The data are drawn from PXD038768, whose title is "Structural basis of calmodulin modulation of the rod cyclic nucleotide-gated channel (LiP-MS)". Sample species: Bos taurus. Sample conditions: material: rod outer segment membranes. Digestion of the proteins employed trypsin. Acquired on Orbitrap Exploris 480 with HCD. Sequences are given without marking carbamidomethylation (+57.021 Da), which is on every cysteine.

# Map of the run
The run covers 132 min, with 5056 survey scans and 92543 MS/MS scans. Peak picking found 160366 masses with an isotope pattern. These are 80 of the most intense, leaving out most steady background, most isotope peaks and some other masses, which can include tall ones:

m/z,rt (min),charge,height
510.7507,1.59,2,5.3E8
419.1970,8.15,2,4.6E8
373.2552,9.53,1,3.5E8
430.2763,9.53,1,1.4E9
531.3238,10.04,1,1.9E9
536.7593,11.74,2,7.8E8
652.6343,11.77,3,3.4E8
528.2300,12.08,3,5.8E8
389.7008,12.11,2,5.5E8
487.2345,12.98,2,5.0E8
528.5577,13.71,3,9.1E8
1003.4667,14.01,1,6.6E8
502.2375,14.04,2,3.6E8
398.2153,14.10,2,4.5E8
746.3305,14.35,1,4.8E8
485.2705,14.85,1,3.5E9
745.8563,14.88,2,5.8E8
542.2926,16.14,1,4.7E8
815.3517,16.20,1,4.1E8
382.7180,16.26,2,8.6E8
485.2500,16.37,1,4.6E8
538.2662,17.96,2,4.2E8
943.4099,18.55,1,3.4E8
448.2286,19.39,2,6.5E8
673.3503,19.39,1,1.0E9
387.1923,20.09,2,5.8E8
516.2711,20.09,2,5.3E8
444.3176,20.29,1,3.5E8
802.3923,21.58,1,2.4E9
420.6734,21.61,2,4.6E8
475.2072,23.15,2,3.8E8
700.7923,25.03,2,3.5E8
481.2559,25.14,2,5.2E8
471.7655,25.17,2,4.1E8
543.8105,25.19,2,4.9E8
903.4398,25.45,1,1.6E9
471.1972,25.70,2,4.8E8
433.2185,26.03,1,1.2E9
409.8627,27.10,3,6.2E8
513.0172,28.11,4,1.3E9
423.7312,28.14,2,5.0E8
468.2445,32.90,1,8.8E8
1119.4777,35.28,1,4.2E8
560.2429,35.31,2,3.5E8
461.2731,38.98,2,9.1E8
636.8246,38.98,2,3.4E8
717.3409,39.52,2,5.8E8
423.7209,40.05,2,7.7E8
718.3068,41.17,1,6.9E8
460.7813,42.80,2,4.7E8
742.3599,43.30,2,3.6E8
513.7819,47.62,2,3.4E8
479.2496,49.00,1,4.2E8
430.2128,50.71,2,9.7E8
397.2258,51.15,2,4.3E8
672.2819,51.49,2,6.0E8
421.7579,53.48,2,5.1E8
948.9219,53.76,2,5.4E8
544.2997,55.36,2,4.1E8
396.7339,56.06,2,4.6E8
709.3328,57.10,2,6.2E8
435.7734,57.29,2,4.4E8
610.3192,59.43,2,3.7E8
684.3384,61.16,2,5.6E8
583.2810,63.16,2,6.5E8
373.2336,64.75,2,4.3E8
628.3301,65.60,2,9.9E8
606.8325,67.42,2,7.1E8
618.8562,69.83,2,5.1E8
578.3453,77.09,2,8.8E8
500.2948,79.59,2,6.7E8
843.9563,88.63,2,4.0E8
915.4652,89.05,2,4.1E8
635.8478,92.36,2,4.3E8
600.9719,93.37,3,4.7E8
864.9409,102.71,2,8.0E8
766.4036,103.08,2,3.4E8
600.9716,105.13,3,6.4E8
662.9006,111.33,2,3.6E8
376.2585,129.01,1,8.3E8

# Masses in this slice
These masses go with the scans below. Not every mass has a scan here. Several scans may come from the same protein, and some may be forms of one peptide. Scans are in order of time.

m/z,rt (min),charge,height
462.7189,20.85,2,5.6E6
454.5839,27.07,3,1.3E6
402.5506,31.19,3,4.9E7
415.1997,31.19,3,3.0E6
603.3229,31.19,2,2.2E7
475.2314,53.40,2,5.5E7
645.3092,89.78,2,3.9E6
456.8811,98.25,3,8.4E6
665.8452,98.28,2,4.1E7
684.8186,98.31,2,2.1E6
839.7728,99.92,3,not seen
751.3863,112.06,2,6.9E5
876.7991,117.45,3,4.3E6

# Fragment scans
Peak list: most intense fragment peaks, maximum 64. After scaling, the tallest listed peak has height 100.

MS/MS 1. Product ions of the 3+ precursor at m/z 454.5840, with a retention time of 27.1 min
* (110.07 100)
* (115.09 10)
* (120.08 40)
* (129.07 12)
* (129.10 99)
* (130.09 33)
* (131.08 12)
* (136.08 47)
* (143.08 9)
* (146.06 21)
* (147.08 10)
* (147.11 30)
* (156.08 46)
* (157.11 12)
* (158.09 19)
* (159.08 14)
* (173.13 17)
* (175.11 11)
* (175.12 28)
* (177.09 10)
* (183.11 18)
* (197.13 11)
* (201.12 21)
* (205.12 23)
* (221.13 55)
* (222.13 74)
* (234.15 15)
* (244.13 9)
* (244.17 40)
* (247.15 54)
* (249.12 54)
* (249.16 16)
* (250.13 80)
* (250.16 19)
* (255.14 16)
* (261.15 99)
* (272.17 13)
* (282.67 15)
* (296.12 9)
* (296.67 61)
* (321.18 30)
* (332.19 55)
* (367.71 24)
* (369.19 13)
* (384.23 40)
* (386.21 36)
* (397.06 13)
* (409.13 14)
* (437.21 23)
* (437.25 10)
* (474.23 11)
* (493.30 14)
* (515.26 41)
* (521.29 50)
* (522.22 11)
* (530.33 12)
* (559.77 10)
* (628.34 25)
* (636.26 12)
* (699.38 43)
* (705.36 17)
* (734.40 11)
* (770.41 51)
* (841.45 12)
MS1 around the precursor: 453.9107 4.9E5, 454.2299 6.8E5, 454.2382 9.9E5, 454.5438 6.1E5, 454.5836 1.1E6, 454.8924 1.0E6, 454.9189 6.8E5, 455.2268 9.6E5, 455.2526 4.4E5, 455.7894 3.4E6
Peaks accounted for: 175.12 is y1 +R, 272.17 is y2 +P, 386.21 is y4 +GG, 515.26 is y5 +E, 628.34 is y6 +L, 699.38 is y7 +A, 770.41 is y8 +A, 841.45 is y9 +A, 384.23 is b3 +RLN, 521.29 is b4 +H, 261.15 is b4²⁺, 296.67 is b5²⁺ +A, 332.19 is b6²⁺ +A, 734.40 is b7 +A, 367.71 is b7²⁺, 157.11 is y1-H2O, 158.09 is y1-NH3, 255.14 is y2-NH3, 369.19 is y4-NH3, 249.12 is y5-H2O²⁺, 493.30 is a4, 115.09 is internal AA-CO, 143.08 is internal AA, 110.07 is imm(H)
Best hit: RLNHAAALEGGPR, high

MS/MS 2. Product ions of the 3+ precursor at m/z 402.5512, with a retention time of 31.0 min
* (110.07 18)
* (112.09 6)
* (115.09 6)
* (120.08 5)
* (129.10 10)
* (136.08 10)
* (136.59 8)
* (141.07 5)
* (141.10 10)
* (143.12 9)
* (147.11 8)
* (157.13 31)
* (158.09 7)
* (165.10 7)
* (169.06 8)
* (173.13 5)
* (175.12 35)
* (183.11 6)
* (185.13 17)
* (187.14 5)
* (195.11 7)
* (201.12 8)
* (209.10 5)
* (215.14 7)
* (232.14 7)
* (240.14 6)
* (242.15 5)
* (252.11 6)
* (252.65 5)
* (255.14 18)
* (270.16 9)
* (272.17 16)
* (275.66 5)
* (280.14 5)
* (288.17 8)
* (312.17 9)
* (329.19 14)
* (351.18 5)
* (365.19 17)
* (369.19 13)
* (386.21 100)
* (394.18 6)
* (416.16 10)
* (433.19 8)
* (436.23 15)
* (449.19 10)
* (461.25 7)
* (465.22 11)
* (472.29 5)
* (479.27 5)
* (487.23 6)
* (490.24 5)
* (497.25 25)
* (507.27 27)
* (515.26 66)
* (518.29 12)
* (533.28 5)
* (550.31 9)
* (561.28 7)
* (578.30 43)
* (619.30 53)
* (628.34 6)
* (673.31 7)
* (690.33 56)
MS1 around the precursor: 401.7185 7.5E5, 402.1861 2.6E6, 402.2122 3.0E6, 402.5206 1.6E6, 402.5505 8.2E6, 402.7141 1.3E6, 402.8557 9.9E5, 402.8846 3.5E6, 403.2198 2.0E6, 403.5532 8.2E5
Compared with scan 1, this peptide measures about 156.10 Da lighter. The peaks in common include that scan's y1, y2, y4, y5 and y6. Moved by the same mass: that scan's b4 to 365.19 (b3 here), b7 to 578.30 (b6 here).
Peaks accounted for: 175.12 is y1 +R, 272.17 is y2 +P, 136.59 is y2²⁺, 329.19 is y3 +G, 165.10 is y3²⁺, 386.21 is y4 +G, 515.26 is y5 +E, 628.34 is y6 +L, 365.19 is b3 +LNH, 436.23 is b4 +A, 507.27 is b5 +A, 578.30 is b6 +A, 158.09 is y1-NH3, 255.14 is y2-NH3, 312.17 is y3-NH3, 369.19 is y4-NH3, 497.25 is y5-H2O, 490.24 is b5-NH3, 561.28 is b6-NH3, 479.27 is a5, 550.31 is a6, 209.10 is internal HA, 252.11 is internal NH, 280.14 is internal HAA, 351.18 is internal HAAA, 394.18 is internal NHAA, 110.07 is imm(H), 112.09 is imm(R-NH3)
Best hit: LNHAAALEGGPR, high
Probably mixed in: IAGLCNR (2+), giving 185.13 is b2, 242.15 is b3, 449.19 is y3, 619.30 is y5, 690.33 is y6

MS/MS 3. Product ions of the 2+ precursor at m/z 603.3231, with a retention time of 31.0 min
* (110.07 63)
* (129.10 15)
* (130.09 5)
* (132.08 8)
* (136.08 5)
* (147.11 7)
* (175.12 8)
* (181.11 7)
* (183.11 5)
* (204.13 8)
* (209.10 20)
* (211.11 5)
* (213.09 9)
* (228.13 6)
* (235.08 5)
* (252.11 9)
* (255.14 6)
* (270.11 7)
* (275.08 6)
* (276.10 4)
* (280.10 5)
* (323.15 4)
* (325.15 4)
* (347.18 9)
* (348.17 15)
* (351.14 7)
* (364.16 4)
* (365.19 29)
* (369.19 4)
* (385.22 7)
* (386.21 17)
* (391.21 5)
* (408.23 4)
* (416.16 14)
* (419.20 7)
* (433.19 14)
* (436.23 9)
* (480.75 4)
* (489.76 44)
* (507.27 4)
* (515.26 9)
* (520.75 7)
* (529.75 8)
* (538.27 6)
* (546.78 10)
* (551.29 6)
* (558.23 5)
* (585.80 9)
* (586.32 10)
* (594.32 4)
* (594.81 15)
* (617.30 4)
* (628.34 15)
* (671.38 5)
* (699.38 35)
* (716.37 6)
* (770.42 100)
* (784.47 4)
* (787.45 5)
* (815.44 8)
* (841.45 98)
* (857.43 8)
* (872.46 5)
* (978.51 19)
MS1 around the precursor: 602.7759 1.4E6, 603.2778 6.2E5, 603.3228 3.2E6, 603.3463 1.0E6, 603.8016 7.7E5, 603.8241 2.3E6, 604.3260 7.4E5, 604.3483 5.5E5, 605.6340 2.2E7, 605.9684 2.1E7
Same neutral mass as scan 2, at another charge and at about the same time. The peaks in common include that scan's b3, b4, b5, y1, y4, y5 and y6.
Peaks accounted for: 175.12 is y1 +R, 386.21 is y4 +GGP, 515.26 is y5 +E, 628.34 is y6 +L, 699.38 is y7 +A, 770.42 is y8 +A, 841.45 is y9 +A, 978.51 is y10 +H, 489.76 is y10²⁺, 546.78 is y11²⁺ +N, 228.13 is b2 +LN, 365.19 is b3 +H, 436.23 is b4 +A, 507.27 is b5 +A, 255.14 is y2-NH3, 369.19 is y4-NH3, 480.75 is y10-H2O²⁺, 538.27 is y11-NH3²⁺, 211.11 is b2-NH3, 347.18 is b3-H2O, 348.17 is b3-NH3, 419.20 is b4-NH3, 408.23 is a4, 594.32 is p-H2O²⁺, 594.81 is p-NH3²⁺, 181.11 is internal HA-CO, 209.10 is internal HA, 252.11 is internal NH, 323.15 is internal NHA, 110.07 is imm(H)
Best hit: LNHAAALEGGPR, high

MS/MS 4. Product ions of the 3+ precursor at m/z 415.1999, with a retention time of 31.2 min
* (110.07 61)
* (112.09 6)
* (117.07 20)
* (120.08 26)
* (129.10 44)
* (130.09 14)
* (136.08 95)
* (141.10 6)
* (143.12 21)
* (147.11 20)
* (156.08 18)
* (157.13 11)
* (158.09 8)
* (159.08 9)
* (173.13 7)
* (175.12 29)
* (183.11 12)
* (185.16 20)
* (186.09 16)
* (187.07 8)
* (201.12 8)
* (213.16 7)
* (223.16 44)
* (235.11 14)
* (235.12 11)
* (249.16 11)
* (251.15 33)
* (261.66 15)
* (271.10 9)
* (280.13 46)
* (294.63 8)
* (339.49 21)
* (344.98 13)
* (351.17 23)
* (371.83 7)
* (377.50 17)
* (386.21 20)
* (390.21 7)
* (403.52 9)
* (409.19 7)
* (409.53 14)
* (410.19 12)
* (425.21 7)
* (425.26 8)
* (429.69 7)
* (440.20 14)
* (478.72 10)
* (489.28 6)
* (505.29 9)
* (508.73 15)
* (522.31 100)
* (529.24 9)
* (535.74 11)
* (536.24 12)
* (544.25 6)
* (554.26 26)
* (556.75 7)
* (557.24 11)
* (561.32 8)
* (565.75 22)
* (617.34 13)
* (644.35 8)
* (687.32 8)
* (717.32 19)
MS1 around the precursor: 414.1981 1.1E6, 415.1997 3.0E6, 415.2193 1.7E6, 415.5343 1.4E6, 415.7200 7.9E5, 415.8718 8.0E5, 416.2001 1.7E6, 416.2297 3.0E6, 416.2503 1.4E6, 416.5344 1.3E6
Peaks accounted for: 175.12 is y1 +R, 386.21 is y4 +GGP, 440.20 is y9²⁺, 508.73 is y10²⁺ +H, 339.49 is y10³⁺, 565.75 is y11²⁺ +N, 377.50 is y11³⁺, 429.69 is b8²⁺, 158.09 is y1-NH3, 556.75 is y11-H2O²⁺, 557.24 is y11-NH3²⁺, 409.19 is p-H2O³⁺, 409.53 is p-NH3³⁺, 110.07 is imm(H), 112.09 is imm(R-NH3)
Best hit: LNHAAALEGGPR plus a calcium ion in place of two protons (+37.947 Da), site not determined, low

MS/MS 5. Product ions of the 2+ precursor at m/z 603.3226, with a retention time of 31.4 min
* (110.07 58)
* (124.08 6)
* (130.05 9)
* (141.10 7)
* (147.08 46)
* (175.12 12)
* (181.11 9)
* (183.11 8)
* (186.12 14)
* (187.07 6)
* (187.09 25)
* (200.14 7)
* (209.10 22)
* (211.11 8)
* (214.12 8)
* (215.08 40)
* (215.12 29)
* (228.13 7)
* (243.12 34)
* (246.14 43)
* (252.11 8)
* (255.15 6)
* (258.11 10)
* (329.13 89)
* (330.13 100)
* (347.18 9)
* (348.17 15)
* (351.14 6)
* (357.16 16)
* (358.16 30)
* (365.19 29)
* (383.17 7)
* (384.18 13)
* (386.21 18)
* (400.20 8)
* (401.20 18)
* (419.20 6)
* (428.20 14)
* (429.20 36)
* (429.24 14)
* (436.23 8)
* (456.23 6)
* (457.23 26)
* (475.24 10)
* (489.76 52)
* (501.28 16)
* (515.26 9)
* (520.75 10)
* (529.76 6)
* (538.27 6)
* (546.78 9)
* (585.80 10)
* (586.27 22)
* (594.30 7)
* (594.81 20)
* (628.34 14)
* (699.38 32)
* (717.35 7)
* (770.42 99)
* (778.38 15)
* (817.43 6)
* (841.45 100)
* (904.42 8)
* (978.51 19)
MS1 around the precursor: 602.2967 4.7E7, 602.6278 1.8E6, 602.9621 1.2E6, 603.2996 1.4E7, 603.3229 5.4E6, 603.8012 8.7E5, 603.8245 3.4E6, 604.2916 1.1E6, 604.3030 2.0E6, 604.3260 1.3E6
The same precursor as scan 3 and at about the same time. Shared peaks include scan 3's y5, y6, y7, y8, y9, y10, y10²⁺ and y11²⁺.
Peaks accounted for: 175.12 is y1 +R, 386.21 is y4 +GGP, 515.26 is y5 +E, 628.34 is y6 +L, 699.38 is y7 +A, 770.42 is y8 +A, 841.45 is y9 +A, 978.51 is y10 +H, 489.76 is y10²⁺, 546.78 is y11²⁺ +N, 228.13 is b2 +LN, 365.19 is b3 +H, 436.23 is b4 +A, 255.15 is y2-NH3, 538.27 is y11-NH3²⁺, 211.11 is b2-NH3, 347.18 is b3-H2O, 348.17 is b3-NH3, 419.20 is b4-NH3, 200.14 is a2, 594.81 is p-NH3²⁺, 214.12 is internal AAA, 110.07 is imm(H)
Best hit: LNHAAALEGGPR, high

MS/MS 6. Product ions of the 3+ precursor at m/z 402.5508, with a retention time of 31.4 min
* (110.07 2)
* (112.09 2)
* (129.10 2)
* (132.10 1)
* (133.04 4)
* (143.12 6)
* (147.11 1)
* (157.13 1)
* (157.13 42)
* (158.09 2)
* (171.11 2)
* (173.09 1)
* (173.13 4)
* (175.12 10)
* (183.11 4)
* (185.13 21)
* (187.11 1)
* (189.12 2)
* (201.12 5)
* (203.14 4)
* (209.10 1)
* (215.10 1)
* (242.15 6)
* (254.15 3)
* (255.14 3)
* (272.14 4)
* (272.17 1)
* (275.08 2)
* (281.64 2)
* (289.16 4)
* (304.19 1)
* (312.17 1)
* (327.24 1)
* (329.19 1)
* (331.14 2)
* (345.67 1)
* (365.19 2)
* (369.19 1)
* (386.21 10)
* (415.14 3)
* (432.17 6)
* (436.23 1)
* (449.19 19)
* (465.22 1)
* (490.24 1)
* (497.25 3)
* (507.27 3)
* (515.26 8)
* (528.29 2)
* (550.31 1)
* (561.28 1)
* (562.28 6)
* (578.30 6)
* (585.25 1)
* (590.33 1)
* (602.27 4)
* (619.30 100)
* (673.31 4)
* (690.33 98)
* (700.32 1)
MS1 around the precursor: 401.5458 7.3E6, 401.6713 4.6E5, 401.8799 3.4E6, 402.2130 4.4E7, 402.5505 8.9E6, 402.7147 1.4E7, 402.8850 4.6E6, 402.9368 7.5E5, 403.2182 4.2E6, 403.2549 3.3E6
Same neutral mass as scan 5, in a different charge state and at about the same time. Shared peaks include that scan's b3, b4, y1, y4 and y5.
Peaks accounted for: 175.12 is y1 +R, 272.17 is y2 +P, 329.19 is y3 +G, 386.21 is y4 +G, 515.26 is y5 +E, 365.19 is b3 +LNH, 436.23 is b4 +A, 507.27 is b5 +A, 578.30 is b6 +A, 158.09 is y1-NH3, 255.14 is y2-NH3, 312.17 is y3-NH3, 369.19 is y4-NH3, 497.25 is y5-H2O, 490.24 is b5-NH3, 561.28 is b6-NH3, 550.31 is a6, 110.07 is imm(H), 112.09 is imm(R-NH3)
Best hit: LNHAAALEGGPR, fairly high
Probably mixed in: IAGLCNR (2+), giving 185.13 is b2, 242.15 is b3, 289.16 is y2, 449.19 is y3, 562.28 is y4, 619.30 is y5, 690.33 is y6

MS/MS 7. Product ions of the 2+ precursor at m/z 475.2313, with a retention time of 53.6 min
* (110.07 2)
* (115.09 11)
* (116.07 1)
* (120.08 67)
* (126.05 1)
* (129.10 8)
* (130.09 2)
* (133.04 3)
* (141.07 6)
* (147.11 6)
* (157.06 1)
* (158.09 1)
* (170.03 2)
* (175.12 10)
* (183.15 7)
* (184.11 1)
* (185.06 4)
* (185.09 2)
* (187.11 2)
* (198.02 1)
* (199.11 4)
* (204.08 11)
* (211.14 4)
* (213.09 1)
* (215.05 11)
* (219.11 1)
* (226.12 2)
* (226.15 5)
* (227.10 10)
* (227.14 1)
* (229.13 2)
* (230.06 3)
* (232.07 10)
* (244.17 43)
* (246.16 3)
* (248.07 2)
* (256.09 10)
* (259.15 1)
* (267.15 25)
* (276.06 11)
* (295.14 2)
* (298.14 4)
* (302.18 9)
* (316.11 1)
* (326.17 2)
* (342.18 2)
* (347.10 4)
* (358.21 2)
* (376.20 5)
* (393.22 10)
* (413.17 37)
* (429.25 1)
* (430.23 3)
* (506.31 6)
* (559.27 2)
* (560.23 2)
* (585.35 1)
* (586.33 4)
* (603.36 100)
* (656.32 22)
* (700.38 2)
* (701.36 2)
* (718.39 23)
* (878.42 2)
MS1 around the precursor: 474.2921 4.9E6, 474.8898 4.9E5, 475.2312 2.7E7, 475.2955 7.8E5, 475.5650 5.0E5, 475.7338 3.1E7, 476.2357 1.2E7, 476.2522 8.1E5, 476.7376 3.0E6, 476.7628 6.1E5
Peaks accounted for: 175.12 is y1 +R, 246.16 is y2 +A, 393.22 is y3 +F, 506.31 is y4 +I, 603.36 is y5 +P, 302.18 is y5²⁺, 718.39 is y6 +D, 878.42 is y7 +C, 232.07 is b2 +AC, 347.10 is b3 +D, 158.09 is y1-NH3, 229.13 is y2-NH3, 376.20 is y3-NH3, 586.33 is y5-NH3, 700.38 is y6-H2O, 701.36 is y6-NH3, 204.08 is a2, 183.15 is internal PI-CO, 185.09 is internal DP-CO, 211.14 is internal PI, 213.09 is internal DP, 219.11 is internal FA, 248.07 is internal CD-CO, 276.06 is internal CD, 326.17 is internal DPI, 358.21 is internal PIF, 429.25 is internal PIFA, 120.08 is imm(F), 133.04 is imm(C(cam))
Best hit: ACDPIFAR, high

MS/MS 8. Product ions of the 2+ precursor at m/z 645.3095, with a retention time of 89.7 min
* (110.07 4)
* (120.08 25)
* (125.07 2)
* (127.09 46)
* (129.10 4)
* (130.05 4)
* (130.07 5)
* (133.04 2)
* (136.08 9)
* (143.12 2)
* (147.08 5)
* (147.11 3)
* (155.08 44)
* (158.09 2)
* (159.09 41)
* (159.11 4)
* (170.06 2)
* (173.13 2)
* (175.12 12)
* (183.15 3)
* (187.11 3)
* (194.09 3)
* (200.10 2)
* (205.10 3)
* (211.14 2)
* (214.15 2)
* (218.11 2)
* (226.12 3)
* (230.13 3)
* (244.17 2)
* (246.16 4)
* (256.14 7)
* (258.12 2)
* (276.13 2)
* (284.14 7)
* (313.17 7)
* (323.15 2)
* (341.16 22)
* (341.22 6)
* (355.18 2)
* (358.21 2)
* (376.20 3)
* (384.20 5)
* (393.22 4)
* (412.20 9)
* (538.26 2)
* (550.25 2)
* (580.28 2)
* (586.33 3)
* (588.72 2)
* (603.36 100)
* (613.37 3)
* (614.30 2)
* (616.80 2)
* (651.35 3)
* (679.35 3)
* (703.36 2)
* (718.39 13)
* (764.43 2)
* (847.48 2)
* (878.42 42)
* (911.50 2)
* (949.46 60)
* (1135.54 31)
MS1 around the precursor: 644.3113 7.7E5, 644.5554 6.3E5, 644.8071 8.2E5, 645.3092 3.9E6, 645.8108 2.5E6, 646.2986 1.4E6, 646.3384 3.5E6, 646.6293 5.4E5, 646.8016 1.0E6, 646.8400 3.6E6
Against scan 7, this peptide measures about 340.16 Da heavier. The peaks in common include that scan's y1, y2, y3, y5, y6 and y7.
Peaks accounted for: 175.12 is y1 +R, 246.16 is y2 +A, 393.22 is y3 +F, 603.36 is y5 +PI, 718.39 is y6 +D, 878.42 is y7 +C, 949.46 is y8 +A, 1135.54 is y9 +W, 616.80 is y10²⁺ +P, 155.08 is b2 +GP, 341.16 is b3 +W, 412.20 is b4 +A, 158.09 is y1-NH3, 376.20 is y3-NH3, 586.33 is y5-NH3, 323.15 is b3-H2O, 127.09 is a2, 313.17 is a3, 384.20 is a4, 183.15 is internal PI-CO, 211.14 is internal PI, 230.13 is internal WA-CO, 256.14 is internal PW-CO, 258.12 is internal WA, 284.14 is internal PW, 355.18 is internal PWA, 358.21 is internal PIF, 120.08 is imm(F), 133.04 is imm(C(cam)), 159.09 is imm(W)
Best hit: GPWACDPIFAR, high

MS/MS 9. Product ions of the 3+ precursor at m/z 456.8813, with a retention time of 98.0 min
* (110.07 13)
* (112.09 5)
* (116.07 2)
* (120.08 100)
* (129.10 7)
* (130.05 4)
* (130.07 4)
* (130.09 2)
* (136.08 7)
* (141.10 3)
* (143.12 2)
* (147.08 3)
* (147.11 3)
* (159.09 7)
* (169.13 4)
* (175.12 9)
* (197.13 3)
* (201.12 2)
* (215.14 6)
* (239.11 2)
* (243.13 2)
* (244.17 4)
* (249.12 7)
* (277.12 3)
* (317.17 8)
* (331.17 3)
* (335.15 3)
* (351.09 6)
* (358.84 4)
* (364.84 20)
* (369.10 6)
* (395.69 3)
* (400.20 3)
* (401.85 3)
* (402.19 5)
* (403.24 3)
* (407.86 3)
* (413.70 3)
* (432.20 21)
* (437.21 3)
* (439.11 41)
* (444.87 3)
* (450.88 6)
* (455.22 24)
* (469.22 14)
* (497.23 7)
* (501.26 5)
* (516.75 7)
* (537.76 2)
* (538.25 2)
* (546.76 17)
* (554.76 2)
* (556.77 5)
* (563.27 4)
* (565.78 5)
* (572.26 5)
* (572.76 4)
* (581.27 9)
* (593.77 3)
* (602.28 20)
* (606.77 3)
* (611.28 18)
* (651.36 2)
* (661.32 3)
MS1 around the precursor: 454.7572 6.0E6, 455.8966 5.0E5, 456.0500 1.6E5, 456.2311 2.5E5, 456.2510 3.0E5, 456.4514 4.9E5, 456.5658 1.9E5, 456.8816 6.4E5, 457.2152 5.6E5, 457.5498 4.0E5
Peaks accounted for: 175.12 is y1 +R, 335.15 is y2 +C, 432.20 is y3 +P, 497.23 is y8²⁺, 546.76 is y9²⁺ +V, 364.84 is y9³⁺, 611.28 is y10²⁺ +E, 407.86 is y10³⁺, 277.12 is b2 +FE, 537.76 is y9-H2O²⁺, 538.25 is y9-NH3²⁺, 602.28 is y10-H2O²⁺, 249.12 is a2, 450.88 is p-H2O³⁺, 112.09 is imm(R-NH3), 120.08 is imm(F)
Best hit: FEVALLPEPCR and a calcium ion in place of two protons (+37.947 Da), position not fixed by the fragments, fairly high

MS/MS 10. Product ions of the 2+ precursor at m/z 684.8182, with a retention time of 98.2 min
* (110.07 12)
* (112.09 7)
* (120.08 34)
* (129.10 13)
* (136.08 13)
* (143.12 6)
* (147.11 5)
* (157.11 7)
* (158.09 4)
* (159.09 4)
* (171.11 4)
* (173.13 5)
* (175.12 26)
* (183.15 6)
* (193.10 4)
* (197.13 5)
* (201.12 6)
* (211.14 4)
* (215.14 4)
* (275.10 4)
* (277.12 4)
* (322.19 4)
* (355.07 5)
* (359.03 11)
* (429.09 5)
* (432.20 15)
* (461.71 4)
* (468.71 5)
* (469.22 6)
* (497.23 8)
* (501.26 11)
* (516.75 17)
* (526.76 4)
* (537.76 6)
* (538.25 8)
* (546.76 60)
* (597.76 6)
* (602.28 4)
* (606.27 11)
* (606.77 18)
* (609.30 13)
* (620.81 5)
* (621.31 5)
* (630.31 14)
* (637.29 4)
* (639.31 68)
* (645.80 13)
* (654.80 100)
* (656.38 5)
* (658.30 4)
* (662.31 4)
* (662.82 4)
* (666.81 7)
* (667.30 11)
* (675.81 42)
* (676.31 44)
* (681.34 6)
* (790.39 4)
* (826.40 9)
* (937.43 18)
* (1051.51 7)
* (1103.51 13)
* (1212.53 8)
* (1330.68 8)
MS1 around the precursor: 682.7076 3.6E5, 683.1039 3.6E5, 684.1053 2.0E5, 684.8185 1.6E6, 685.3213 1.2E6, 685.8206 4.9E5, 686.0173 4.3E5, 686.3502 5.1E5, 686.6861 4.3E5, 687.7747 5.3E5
Same neutral mass as scan 9, at another charge and at about the same time. Recurring here: scan 9's b2, y1, y3, y8²⁺ and y9²⁺.
Peaks accounted for: 175.12 is y1 +R, 432.20 is y3 +PC, 461.71 is y7²⁺, 497.23 is y8²⁺ +A, 546.76 is y9²⁺ +V, 277.12 is b2 +FE, 937.43 is b8, 157.11 is y1-H2O, 158.09 is y1-NH3, 537.76 is y9-H2O²⁺, 538.25 is y9-NH3²⁺, 602.28 is y10-H2O²⁺, 675.81 is p-H2O²⁺, 676.31 is p-NH3²⁺, 112.09 is imm(R-NH3), 120.08 is imm(F)
Best hit: FEVALLPEPCR plus a calcium ion in place of two protons (+37.947 Da), site not determined, fairly high

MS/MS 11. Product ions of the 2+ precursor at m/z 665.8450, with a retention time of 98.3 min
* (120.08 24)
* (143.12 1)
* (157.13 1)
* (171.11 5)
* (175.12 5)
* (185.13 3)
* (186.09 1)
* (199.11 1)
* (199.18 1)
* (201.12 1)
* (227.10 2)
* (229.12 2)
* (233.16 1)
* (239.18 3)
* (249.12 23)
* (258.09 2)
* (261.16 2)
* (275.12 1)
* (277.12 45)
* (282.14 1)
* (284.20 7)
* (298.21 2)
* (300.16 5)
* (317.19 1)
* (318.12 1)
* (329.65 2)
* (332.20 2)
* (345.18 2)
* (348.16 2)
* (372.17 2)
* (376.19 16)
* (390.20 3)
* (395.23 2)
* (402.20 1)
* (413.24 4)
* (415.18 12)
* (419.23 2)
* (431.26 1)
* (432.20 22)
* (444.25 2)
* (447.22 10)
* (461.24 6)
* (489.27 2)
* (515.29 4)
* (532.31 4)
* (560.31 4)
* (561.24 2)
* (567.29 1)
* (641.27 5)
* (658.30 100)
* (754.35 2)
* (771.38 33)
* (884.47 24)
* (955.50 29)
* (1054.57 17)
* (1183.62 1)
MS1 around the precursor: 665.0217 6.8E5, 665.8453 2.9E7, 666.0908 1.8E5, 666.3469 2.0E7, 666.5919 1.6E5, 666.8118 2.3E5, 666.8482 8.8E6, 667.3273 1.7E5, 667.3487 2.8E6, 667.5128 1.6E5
Against scan 10, this peptide measures about 37.95 Da lighter. The peaks in common include that scan's b2, y1 and y3.
Peaks accounted for: 175.12 is y1 +R, 432.20 is y3 +PC, 561.24 is y4 +E, 658.30 is y5 +P, 329.65 is y5²⁺, 771.38 is y6 +L, 884.47 is y7 +L, 955.50 is y8 +A, 1054.57 is y9 +V, 1183.62 is y10 +E, 277.12 is b2 +FE, 376.19 is b3 +V, 447.22 is b4 +A, 560.31 is b5 +L, 318.12 is y2-NH3, 415.18 is y3-NH3, 641.27 is y5-NH3, 754.35 is y6-NH3, 249.12 is a2, 419.23 is a4, 532.31 is a5, 143.12 is internal VA-CO, 157.13 is internal AL-CO, 171.11 is internal VA, 185.13 is internal AL, 199.11 is internal PE-CO, 201.12 is internal EV-CO, 227.10 is internal PE, 229.12 is internal EV, 258.09 is internal PC, 282.14 is internal EVA-H2O, 284.20 is internal VAL, 298.21 is internal ALL, 300.16 is internal EVA, 413.24 is internal EVAL, 120.08 is imm(F)
Best hit: FEVALLPEPCR, high

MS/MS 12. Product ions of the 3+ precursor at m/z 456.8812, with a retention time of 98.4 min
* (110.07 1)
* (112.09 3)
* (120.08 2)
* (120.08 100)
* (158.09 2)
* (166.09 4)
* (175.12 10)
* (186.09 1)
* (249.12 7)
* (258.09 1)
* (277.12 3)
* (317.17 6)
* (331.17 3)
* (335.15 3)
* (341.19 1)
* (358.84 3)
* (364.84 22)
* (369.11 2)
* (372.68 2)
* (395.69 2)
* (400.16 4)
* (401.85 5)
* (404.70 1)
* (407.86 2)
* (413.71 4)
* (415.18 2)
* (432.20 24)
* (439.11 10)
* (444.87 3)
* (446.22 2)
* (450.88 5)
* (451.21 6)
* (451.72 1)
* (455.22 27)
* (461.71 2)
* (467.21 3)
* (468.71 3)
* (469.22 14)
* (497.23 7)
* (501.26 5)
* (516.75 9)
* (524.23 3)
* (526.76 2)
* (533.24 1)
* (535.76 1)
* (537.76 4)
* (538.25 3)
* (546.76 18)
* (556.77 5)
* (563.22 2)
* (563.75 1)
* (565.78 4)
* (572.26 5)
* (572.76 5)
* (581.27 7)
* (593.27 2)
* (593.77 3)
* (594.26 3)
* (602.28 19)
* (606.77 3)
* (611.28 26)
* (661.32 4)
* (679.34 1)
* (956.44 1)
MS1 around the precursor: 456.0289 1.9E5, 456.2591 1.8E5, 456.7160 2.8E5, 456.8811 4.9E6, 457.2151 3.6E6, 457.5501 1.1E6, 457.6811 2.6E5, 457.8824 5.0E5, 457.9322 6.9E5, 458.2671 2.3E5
The same neutral mass as scan 10, in a different charge state and at about the same time. The peaks in common include scan 10's b2, y1, y3, y7²⁺, y8²⁺ and y9²⁺.
Peaks accounted for: 175.12 is y1 +R, 335.15 is y2 +C, 432.20 is y3 +P, 461.71 is y7²⁺, 497.23 is y8²⁺ +A, 546.76 is y9²⁺ +V, 364.84 is y9³⁺, 611.28 is y10²⁺ +E, 407.86 is y10³⁺, 277.12 is b2 +FE, 158.09 is y1-NH3, 415.18 is y3-NH3, 537.76 is y9-H2O²⁺, 538.25 is y9-NH3²⁺, 602.28 is y10-H2O²⁺, 249.12 is a2, 450.88 is p-H2O³⁺, 451.21 is p-NH3³⁺, 258.09 is internal PC, 112.09 is imm(R-NH3), 120.08 is imm(F)
Best hit: FEVALLPEPCR, carrying a calcium ion in place of two protons (+37.947 Da) at an undetermined site, fairly high

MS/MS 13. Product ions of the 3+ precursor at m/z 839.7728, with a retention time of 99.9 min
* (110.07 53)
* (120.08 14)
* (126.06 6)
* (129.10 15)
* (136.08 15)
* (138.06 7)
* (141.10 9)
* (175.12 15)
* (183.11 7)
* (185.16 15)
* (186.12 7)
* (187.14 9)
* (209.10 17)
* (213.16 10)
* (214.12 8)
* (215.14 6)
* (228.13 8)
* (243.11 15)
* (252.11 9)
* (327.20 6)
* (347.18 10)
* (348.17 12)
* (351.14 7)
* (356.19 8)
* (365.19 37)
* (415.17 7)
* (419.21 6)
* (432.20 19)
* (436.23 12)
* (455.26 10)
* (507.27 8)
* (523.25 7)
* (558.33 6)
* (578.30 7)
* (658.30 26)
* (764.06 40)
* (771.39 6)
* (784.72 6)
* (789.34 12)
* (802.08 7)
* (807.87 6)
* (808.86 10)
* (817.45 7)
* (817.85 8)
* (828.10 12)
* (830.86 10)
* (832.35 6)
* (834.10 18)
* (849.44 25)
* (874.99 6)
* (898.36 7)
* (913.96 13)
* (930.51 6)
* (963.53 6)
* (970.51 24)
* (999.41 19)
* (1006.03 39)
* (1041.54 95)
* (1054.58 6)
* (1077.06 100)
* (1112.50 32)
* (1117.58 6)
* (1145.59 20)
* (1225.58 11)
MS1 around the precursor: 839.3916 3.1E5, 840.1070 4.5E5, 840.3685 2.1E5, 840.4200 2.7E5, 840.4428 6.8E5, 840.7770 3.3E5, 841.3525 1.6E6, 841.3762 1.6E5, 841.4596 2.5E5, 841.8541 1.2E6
Compared with scan 11, the neutral mass is about 1186.62 Da heavier. Shared peaks include scan 11's y1, y3, y5 and y6.
Peaks accounted for: 175.12 is y1 +R, 432.20 is y3 +PC, 658.30 is y5 +PE, 771.39 is y6 +L, 849.44 is y15²⁺, 913.96 is y16²⁺ +E, 970.51 is y17²⁺ +L, 1006.03 is y18²⁺ +A, 1041.54 is y19²⁺ +A, 1077.06 is y20²⁺ +A, 1145.59 is y21²⁺ +H, 764.06 is y21³⁺, 802.08 is y22³⁺ +N, 228.13 is b2 +LN, 365.19 is b3 +H, 436.23 is b4 +A, 507.27 is b5 +A, 578.30 is b6 +A, 930.51 is b18²⁺, 415.17 is y3-NH3, 347.18 is b3-H2O, 348.17 is b3-NH3, 419.21 is b4-NH3, 834.10 is p-NH3³⁺, 209.10 is internal HA, 214.12 is internal AAA, 252.11 is internal NH, 110.07 is imm(H), 120.08 is imm(F)
Best hit: LNHAAALEGGPRFEVALLPEPCR, high
Probably mixed in: VINQILTEMDGMSTK (2+), giving 213.16 is b2, 327.20 is b3, 455.26 is b4, 523.25 is y5, 898.36 is y8, 999.41 is y9, 1112.50 is y10, 1225.58 is y11

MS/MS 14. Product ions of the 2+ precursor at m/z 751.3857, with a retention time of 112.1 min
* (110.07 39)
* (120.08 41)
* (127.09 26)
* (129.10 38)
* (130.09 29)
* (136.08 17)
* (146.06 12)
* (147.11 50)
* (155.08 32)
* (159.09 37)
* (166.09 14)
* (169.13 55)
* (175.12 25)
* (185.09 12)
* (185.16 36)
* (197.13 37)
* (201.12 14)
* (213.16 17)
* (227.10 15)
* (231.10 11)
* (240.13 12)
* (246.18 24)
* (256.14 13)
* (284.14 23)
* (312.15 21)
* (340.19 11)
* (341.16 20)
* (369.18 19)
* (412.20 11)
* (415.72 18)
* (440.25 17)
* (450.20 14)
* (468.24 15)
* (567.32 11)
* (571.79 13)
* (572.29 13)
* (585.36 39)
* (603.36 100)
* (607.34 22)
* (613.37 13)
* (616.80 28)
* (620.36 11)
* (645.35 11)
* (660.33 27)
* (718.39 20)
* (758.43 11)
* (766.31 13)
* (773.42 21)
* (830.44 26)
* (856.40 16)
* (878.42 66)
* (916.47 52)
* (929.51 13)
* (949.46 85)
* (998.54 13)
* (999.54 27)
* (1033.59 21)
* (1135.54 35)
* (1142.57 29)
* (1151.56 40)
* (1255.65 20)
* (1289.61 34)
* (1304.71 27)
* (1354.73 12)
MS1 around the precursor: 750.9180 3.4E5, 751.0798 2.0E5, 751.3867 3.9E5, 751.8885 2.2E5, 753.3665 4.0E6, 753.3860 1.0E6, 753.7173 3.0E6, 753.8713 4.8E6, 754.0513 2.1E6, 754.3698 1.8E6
Compared with scan 8, this peptide measures about 212.15 Da heavier. Shared peaks include scan 8's y1, y5, y6, y7, y8, y9 and y10²⁺.
Peaks accounted for: 175.12 is y1 +R, 603.36 is y5, 718.39 is y6 +D, 878.42 is y7 +C, 949.46 is y8 +A, 1135.54 is y9 +W, 616.80 is y10²⁺ +P, 1289.61 is y11 +G, 213.16 is b2 +VL, 185.16 is a2, 341.16 is internal GPW, 412.20 is internal GPWA, 120.08 is imm(F), 159.09 is imm(W)
Best hit: VLGPWACDPIFAR, high

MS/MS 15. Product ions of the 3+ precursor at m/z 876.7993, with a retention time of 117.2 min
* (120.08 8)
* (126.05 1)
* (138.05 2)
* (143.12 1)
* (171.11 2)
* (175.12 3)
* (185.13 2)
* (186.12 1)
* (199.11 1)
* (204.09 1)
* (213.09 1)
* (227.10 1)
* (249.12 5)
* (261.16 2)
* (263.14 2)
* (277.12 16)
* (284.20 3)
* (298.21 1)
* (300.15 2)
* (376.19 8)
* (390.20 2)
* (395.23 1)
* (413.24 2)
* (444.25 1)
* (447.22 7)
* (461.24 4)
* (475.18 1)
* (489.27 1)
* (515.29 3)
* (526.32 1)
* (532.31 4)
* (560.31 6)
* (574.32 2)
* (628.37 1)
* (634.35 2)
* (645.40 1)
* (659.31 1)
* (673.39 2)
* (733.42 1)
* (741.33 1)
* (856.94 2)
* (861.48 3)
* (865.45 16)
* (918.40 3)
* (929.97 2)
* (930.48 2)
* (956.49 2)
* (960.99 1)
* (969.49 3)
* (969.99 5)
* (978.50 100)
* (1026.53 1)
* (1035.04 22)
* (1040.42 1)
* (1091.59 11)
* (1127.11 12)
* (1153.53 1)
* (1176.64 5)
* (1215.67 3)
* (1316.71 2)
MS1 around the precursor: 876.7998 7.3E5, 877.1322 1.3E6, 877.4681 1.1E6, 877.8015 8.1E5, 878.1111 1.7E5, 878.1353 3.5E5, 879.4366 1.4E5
Relative to scan 11, this peptide measures about 1297.70 Da heavier. The peaks in common include that scan's b2, b3, b4, b5 and y1. Shifted by that mass, divided by the ion's charge: that scan's y5²⁺ to 978.50 (y19²⁺ here).
Peaks accounted for: 175.12 is y1 +R, 634.35 is y6, 733.42 is y7 +V, 861.48 is y9 +GA, 1215.67 is y13, 1316.71 is y14 +T, 865.45 is y17²⁺ +PCR, 929.97 is y18²⁺ +E, 978.50 is y19²⁺ +P, 1035.04 is y20²⁺ +L, 1091.59 is y21²⁺ +L, 1127.11 is y22²⁺ +A, 1176.64 is y23²⁺ +V, 277.12 is b2 +FE, 376.19 is b3 +V, 447.22 is b4 +A, 560.31 is b5 +L, 673.39 is b6 +L, 186.12 is y3-H2O²⁺, 856.94 is y17-NH3²⁺, 969.49 is y19-H2O²⁺, 969.99 is y19-NH3²⁺, 1026.53 is y20-NH3²⁺, 249.12 is a2, 532.31 is a5, 645.40 is a6, 143.12 is internal VA-CO, 171.11 is internal VA, 185.13 is internal AL, 199.11 is internal TP, 227.10 is internal PE, 284.20 is internal VAL, 298.21 is internal ALL, 300.15 is internal EVA, 413.24 is internal EVAL, 741.33 is internal PEPCRT, 120.08 is imm(F), 930.48 is y18²⁺ 13C
Best hit: FEVALLPEPCRTPGSLGAVSSALTR, high

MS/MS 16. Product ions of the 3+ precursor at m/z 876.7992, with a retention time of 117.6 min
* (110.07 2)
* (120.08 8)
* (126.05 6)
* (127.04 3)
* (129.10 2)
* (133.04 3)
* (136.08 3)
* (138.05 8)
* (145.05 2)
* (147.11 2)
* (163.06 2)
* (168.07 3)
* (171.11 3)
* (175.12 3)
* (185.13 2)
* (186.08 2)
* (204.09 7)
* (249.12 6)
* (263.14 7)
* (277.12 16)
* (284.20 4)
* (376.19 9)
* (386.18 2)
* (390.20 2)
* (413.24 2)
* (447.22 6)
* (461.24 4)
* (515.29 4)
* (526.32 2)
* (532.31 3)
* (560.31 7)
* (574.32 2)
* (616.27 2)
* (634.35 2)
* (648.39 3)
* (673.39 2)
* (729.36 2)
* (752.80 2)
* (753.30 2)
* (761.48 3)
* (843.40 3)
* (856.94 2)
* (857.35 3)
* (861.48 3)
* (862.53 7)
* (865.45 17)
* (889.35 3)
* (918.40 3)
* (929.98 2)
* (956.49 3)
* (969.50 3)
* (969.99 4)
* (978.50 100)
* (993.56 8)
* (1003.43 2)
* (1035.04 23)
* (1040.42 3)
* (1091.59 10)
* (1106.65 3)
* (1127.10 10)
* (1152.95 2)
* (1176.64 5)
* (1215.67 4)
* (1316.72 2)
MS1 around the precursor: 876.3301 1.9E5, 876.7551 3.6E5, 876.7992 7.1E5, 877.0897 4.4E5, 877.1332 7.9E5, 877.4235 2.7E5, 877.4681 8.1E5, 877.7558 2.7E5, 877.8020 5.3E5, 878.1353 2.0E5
Same precursor as scan 15 and at about the same time. Shared peaks include that scan's y14, y17²⁺, y18²⁺, y19²⁺, y20²⁺, y21²⁺, y22²⁺ and y23²⁺.
Peaks accounted for: 175.12 is y1 +R, 634.35 is y6, 861.48 is y9 +GAV, 1215.67 is y13, 1316.72 is y14 +T, 865.45 is y17²⁺ +PCR, 929.98 is y18²⁺ +E, 978.50 is y19²⁺ +P, 1035.04 is y20²⁺ +L, 1091.59 is y21²⁺ +L, 1127.10 is y22²⁺ +A, 1176.64 is y23²⁺ +V, 277.12 is b2 +FE, 376.19 is b3 +V, 447.22 is b4 +A, 560.31 is b5 +L, 673.39 is b6 +L, 856.94 is y17-NH3²⁺, 969.50 is y19-H2O²⁺, 969.99 is y19-NH3²⁺, 249.12 is a2, 532.31 is a5, 171.11 is internal VA, 185.13 is internal AL, 284.20 is internal VAL, 413.24 is internal EVAL, 120.08 is imm(F), 133.04 is imm(C(cam))
Best hit: FEVALLPEPCRTPGSLGAVSSALTR, high
Probably mixed in: TFHETLNCCGSNTLMTLTTSVLK (3+), giving 147.11 is y1, 386.18 is b3, 616.27 is b5, 648.39 is y6, 729.36 is b6, 761.48 is y7, 843.40 is b7, 862.53 is y8, 993.56 is y9, 1003.43 is b8, 1106.65 is y10

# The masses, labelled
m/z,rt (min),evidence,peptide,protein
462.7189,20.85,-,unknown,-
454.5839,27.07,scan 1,RLNHAAALEGGPR,GUCY2D
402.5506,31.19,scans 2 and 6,LNHAAALEGGPR,GUCY2D
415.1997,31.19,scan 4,"LNHAAALEGGPR and a calcium ion in place of two protons (+37.947 Da), position not fixed by the fragments (only a guess)","GUCY2D, if the peptide is right"
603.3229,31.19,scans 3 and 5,LNHAAALEGGPR,GUCY2D
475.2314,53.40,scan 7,ACDPIFAR,GUCY2D
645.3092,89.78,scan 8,GPWACDPIFAR,GUCY2D
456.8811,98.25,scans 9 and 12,FEVALLPEPCR with a calcium ion in place of two protons (+37.947 Da); the site is not settled,GUCY2D
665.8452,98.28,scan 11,FEVALLPEPCR,GUCY2D
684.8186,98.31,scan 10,FEVALLPEPCR with a calcium ion in place of two protons (+37.947 Da); the site is not settled,GUCY2D
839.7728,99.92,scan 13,LNHAAALEGGPRFEVALLPEPCR,GUCY2D
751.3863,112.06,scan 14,VLGPWACDPIFAR,GUCY2D
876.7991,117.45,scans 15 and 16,FEVALLPEPCRTPGSLGAVSSALTR,GUCY2D

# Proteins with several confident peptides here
- Scans 1, 2, 3, 5, 6, 7, 8, 9, 10, 11, 12, 13, 14, 15 and 16: 8 peptides of Retinal guanylyl cyclase 1 (GUCY2D, P55203). These scans cover residues 63-75 and 88-125 of its 1110 residues. Scan 4 may belong here too.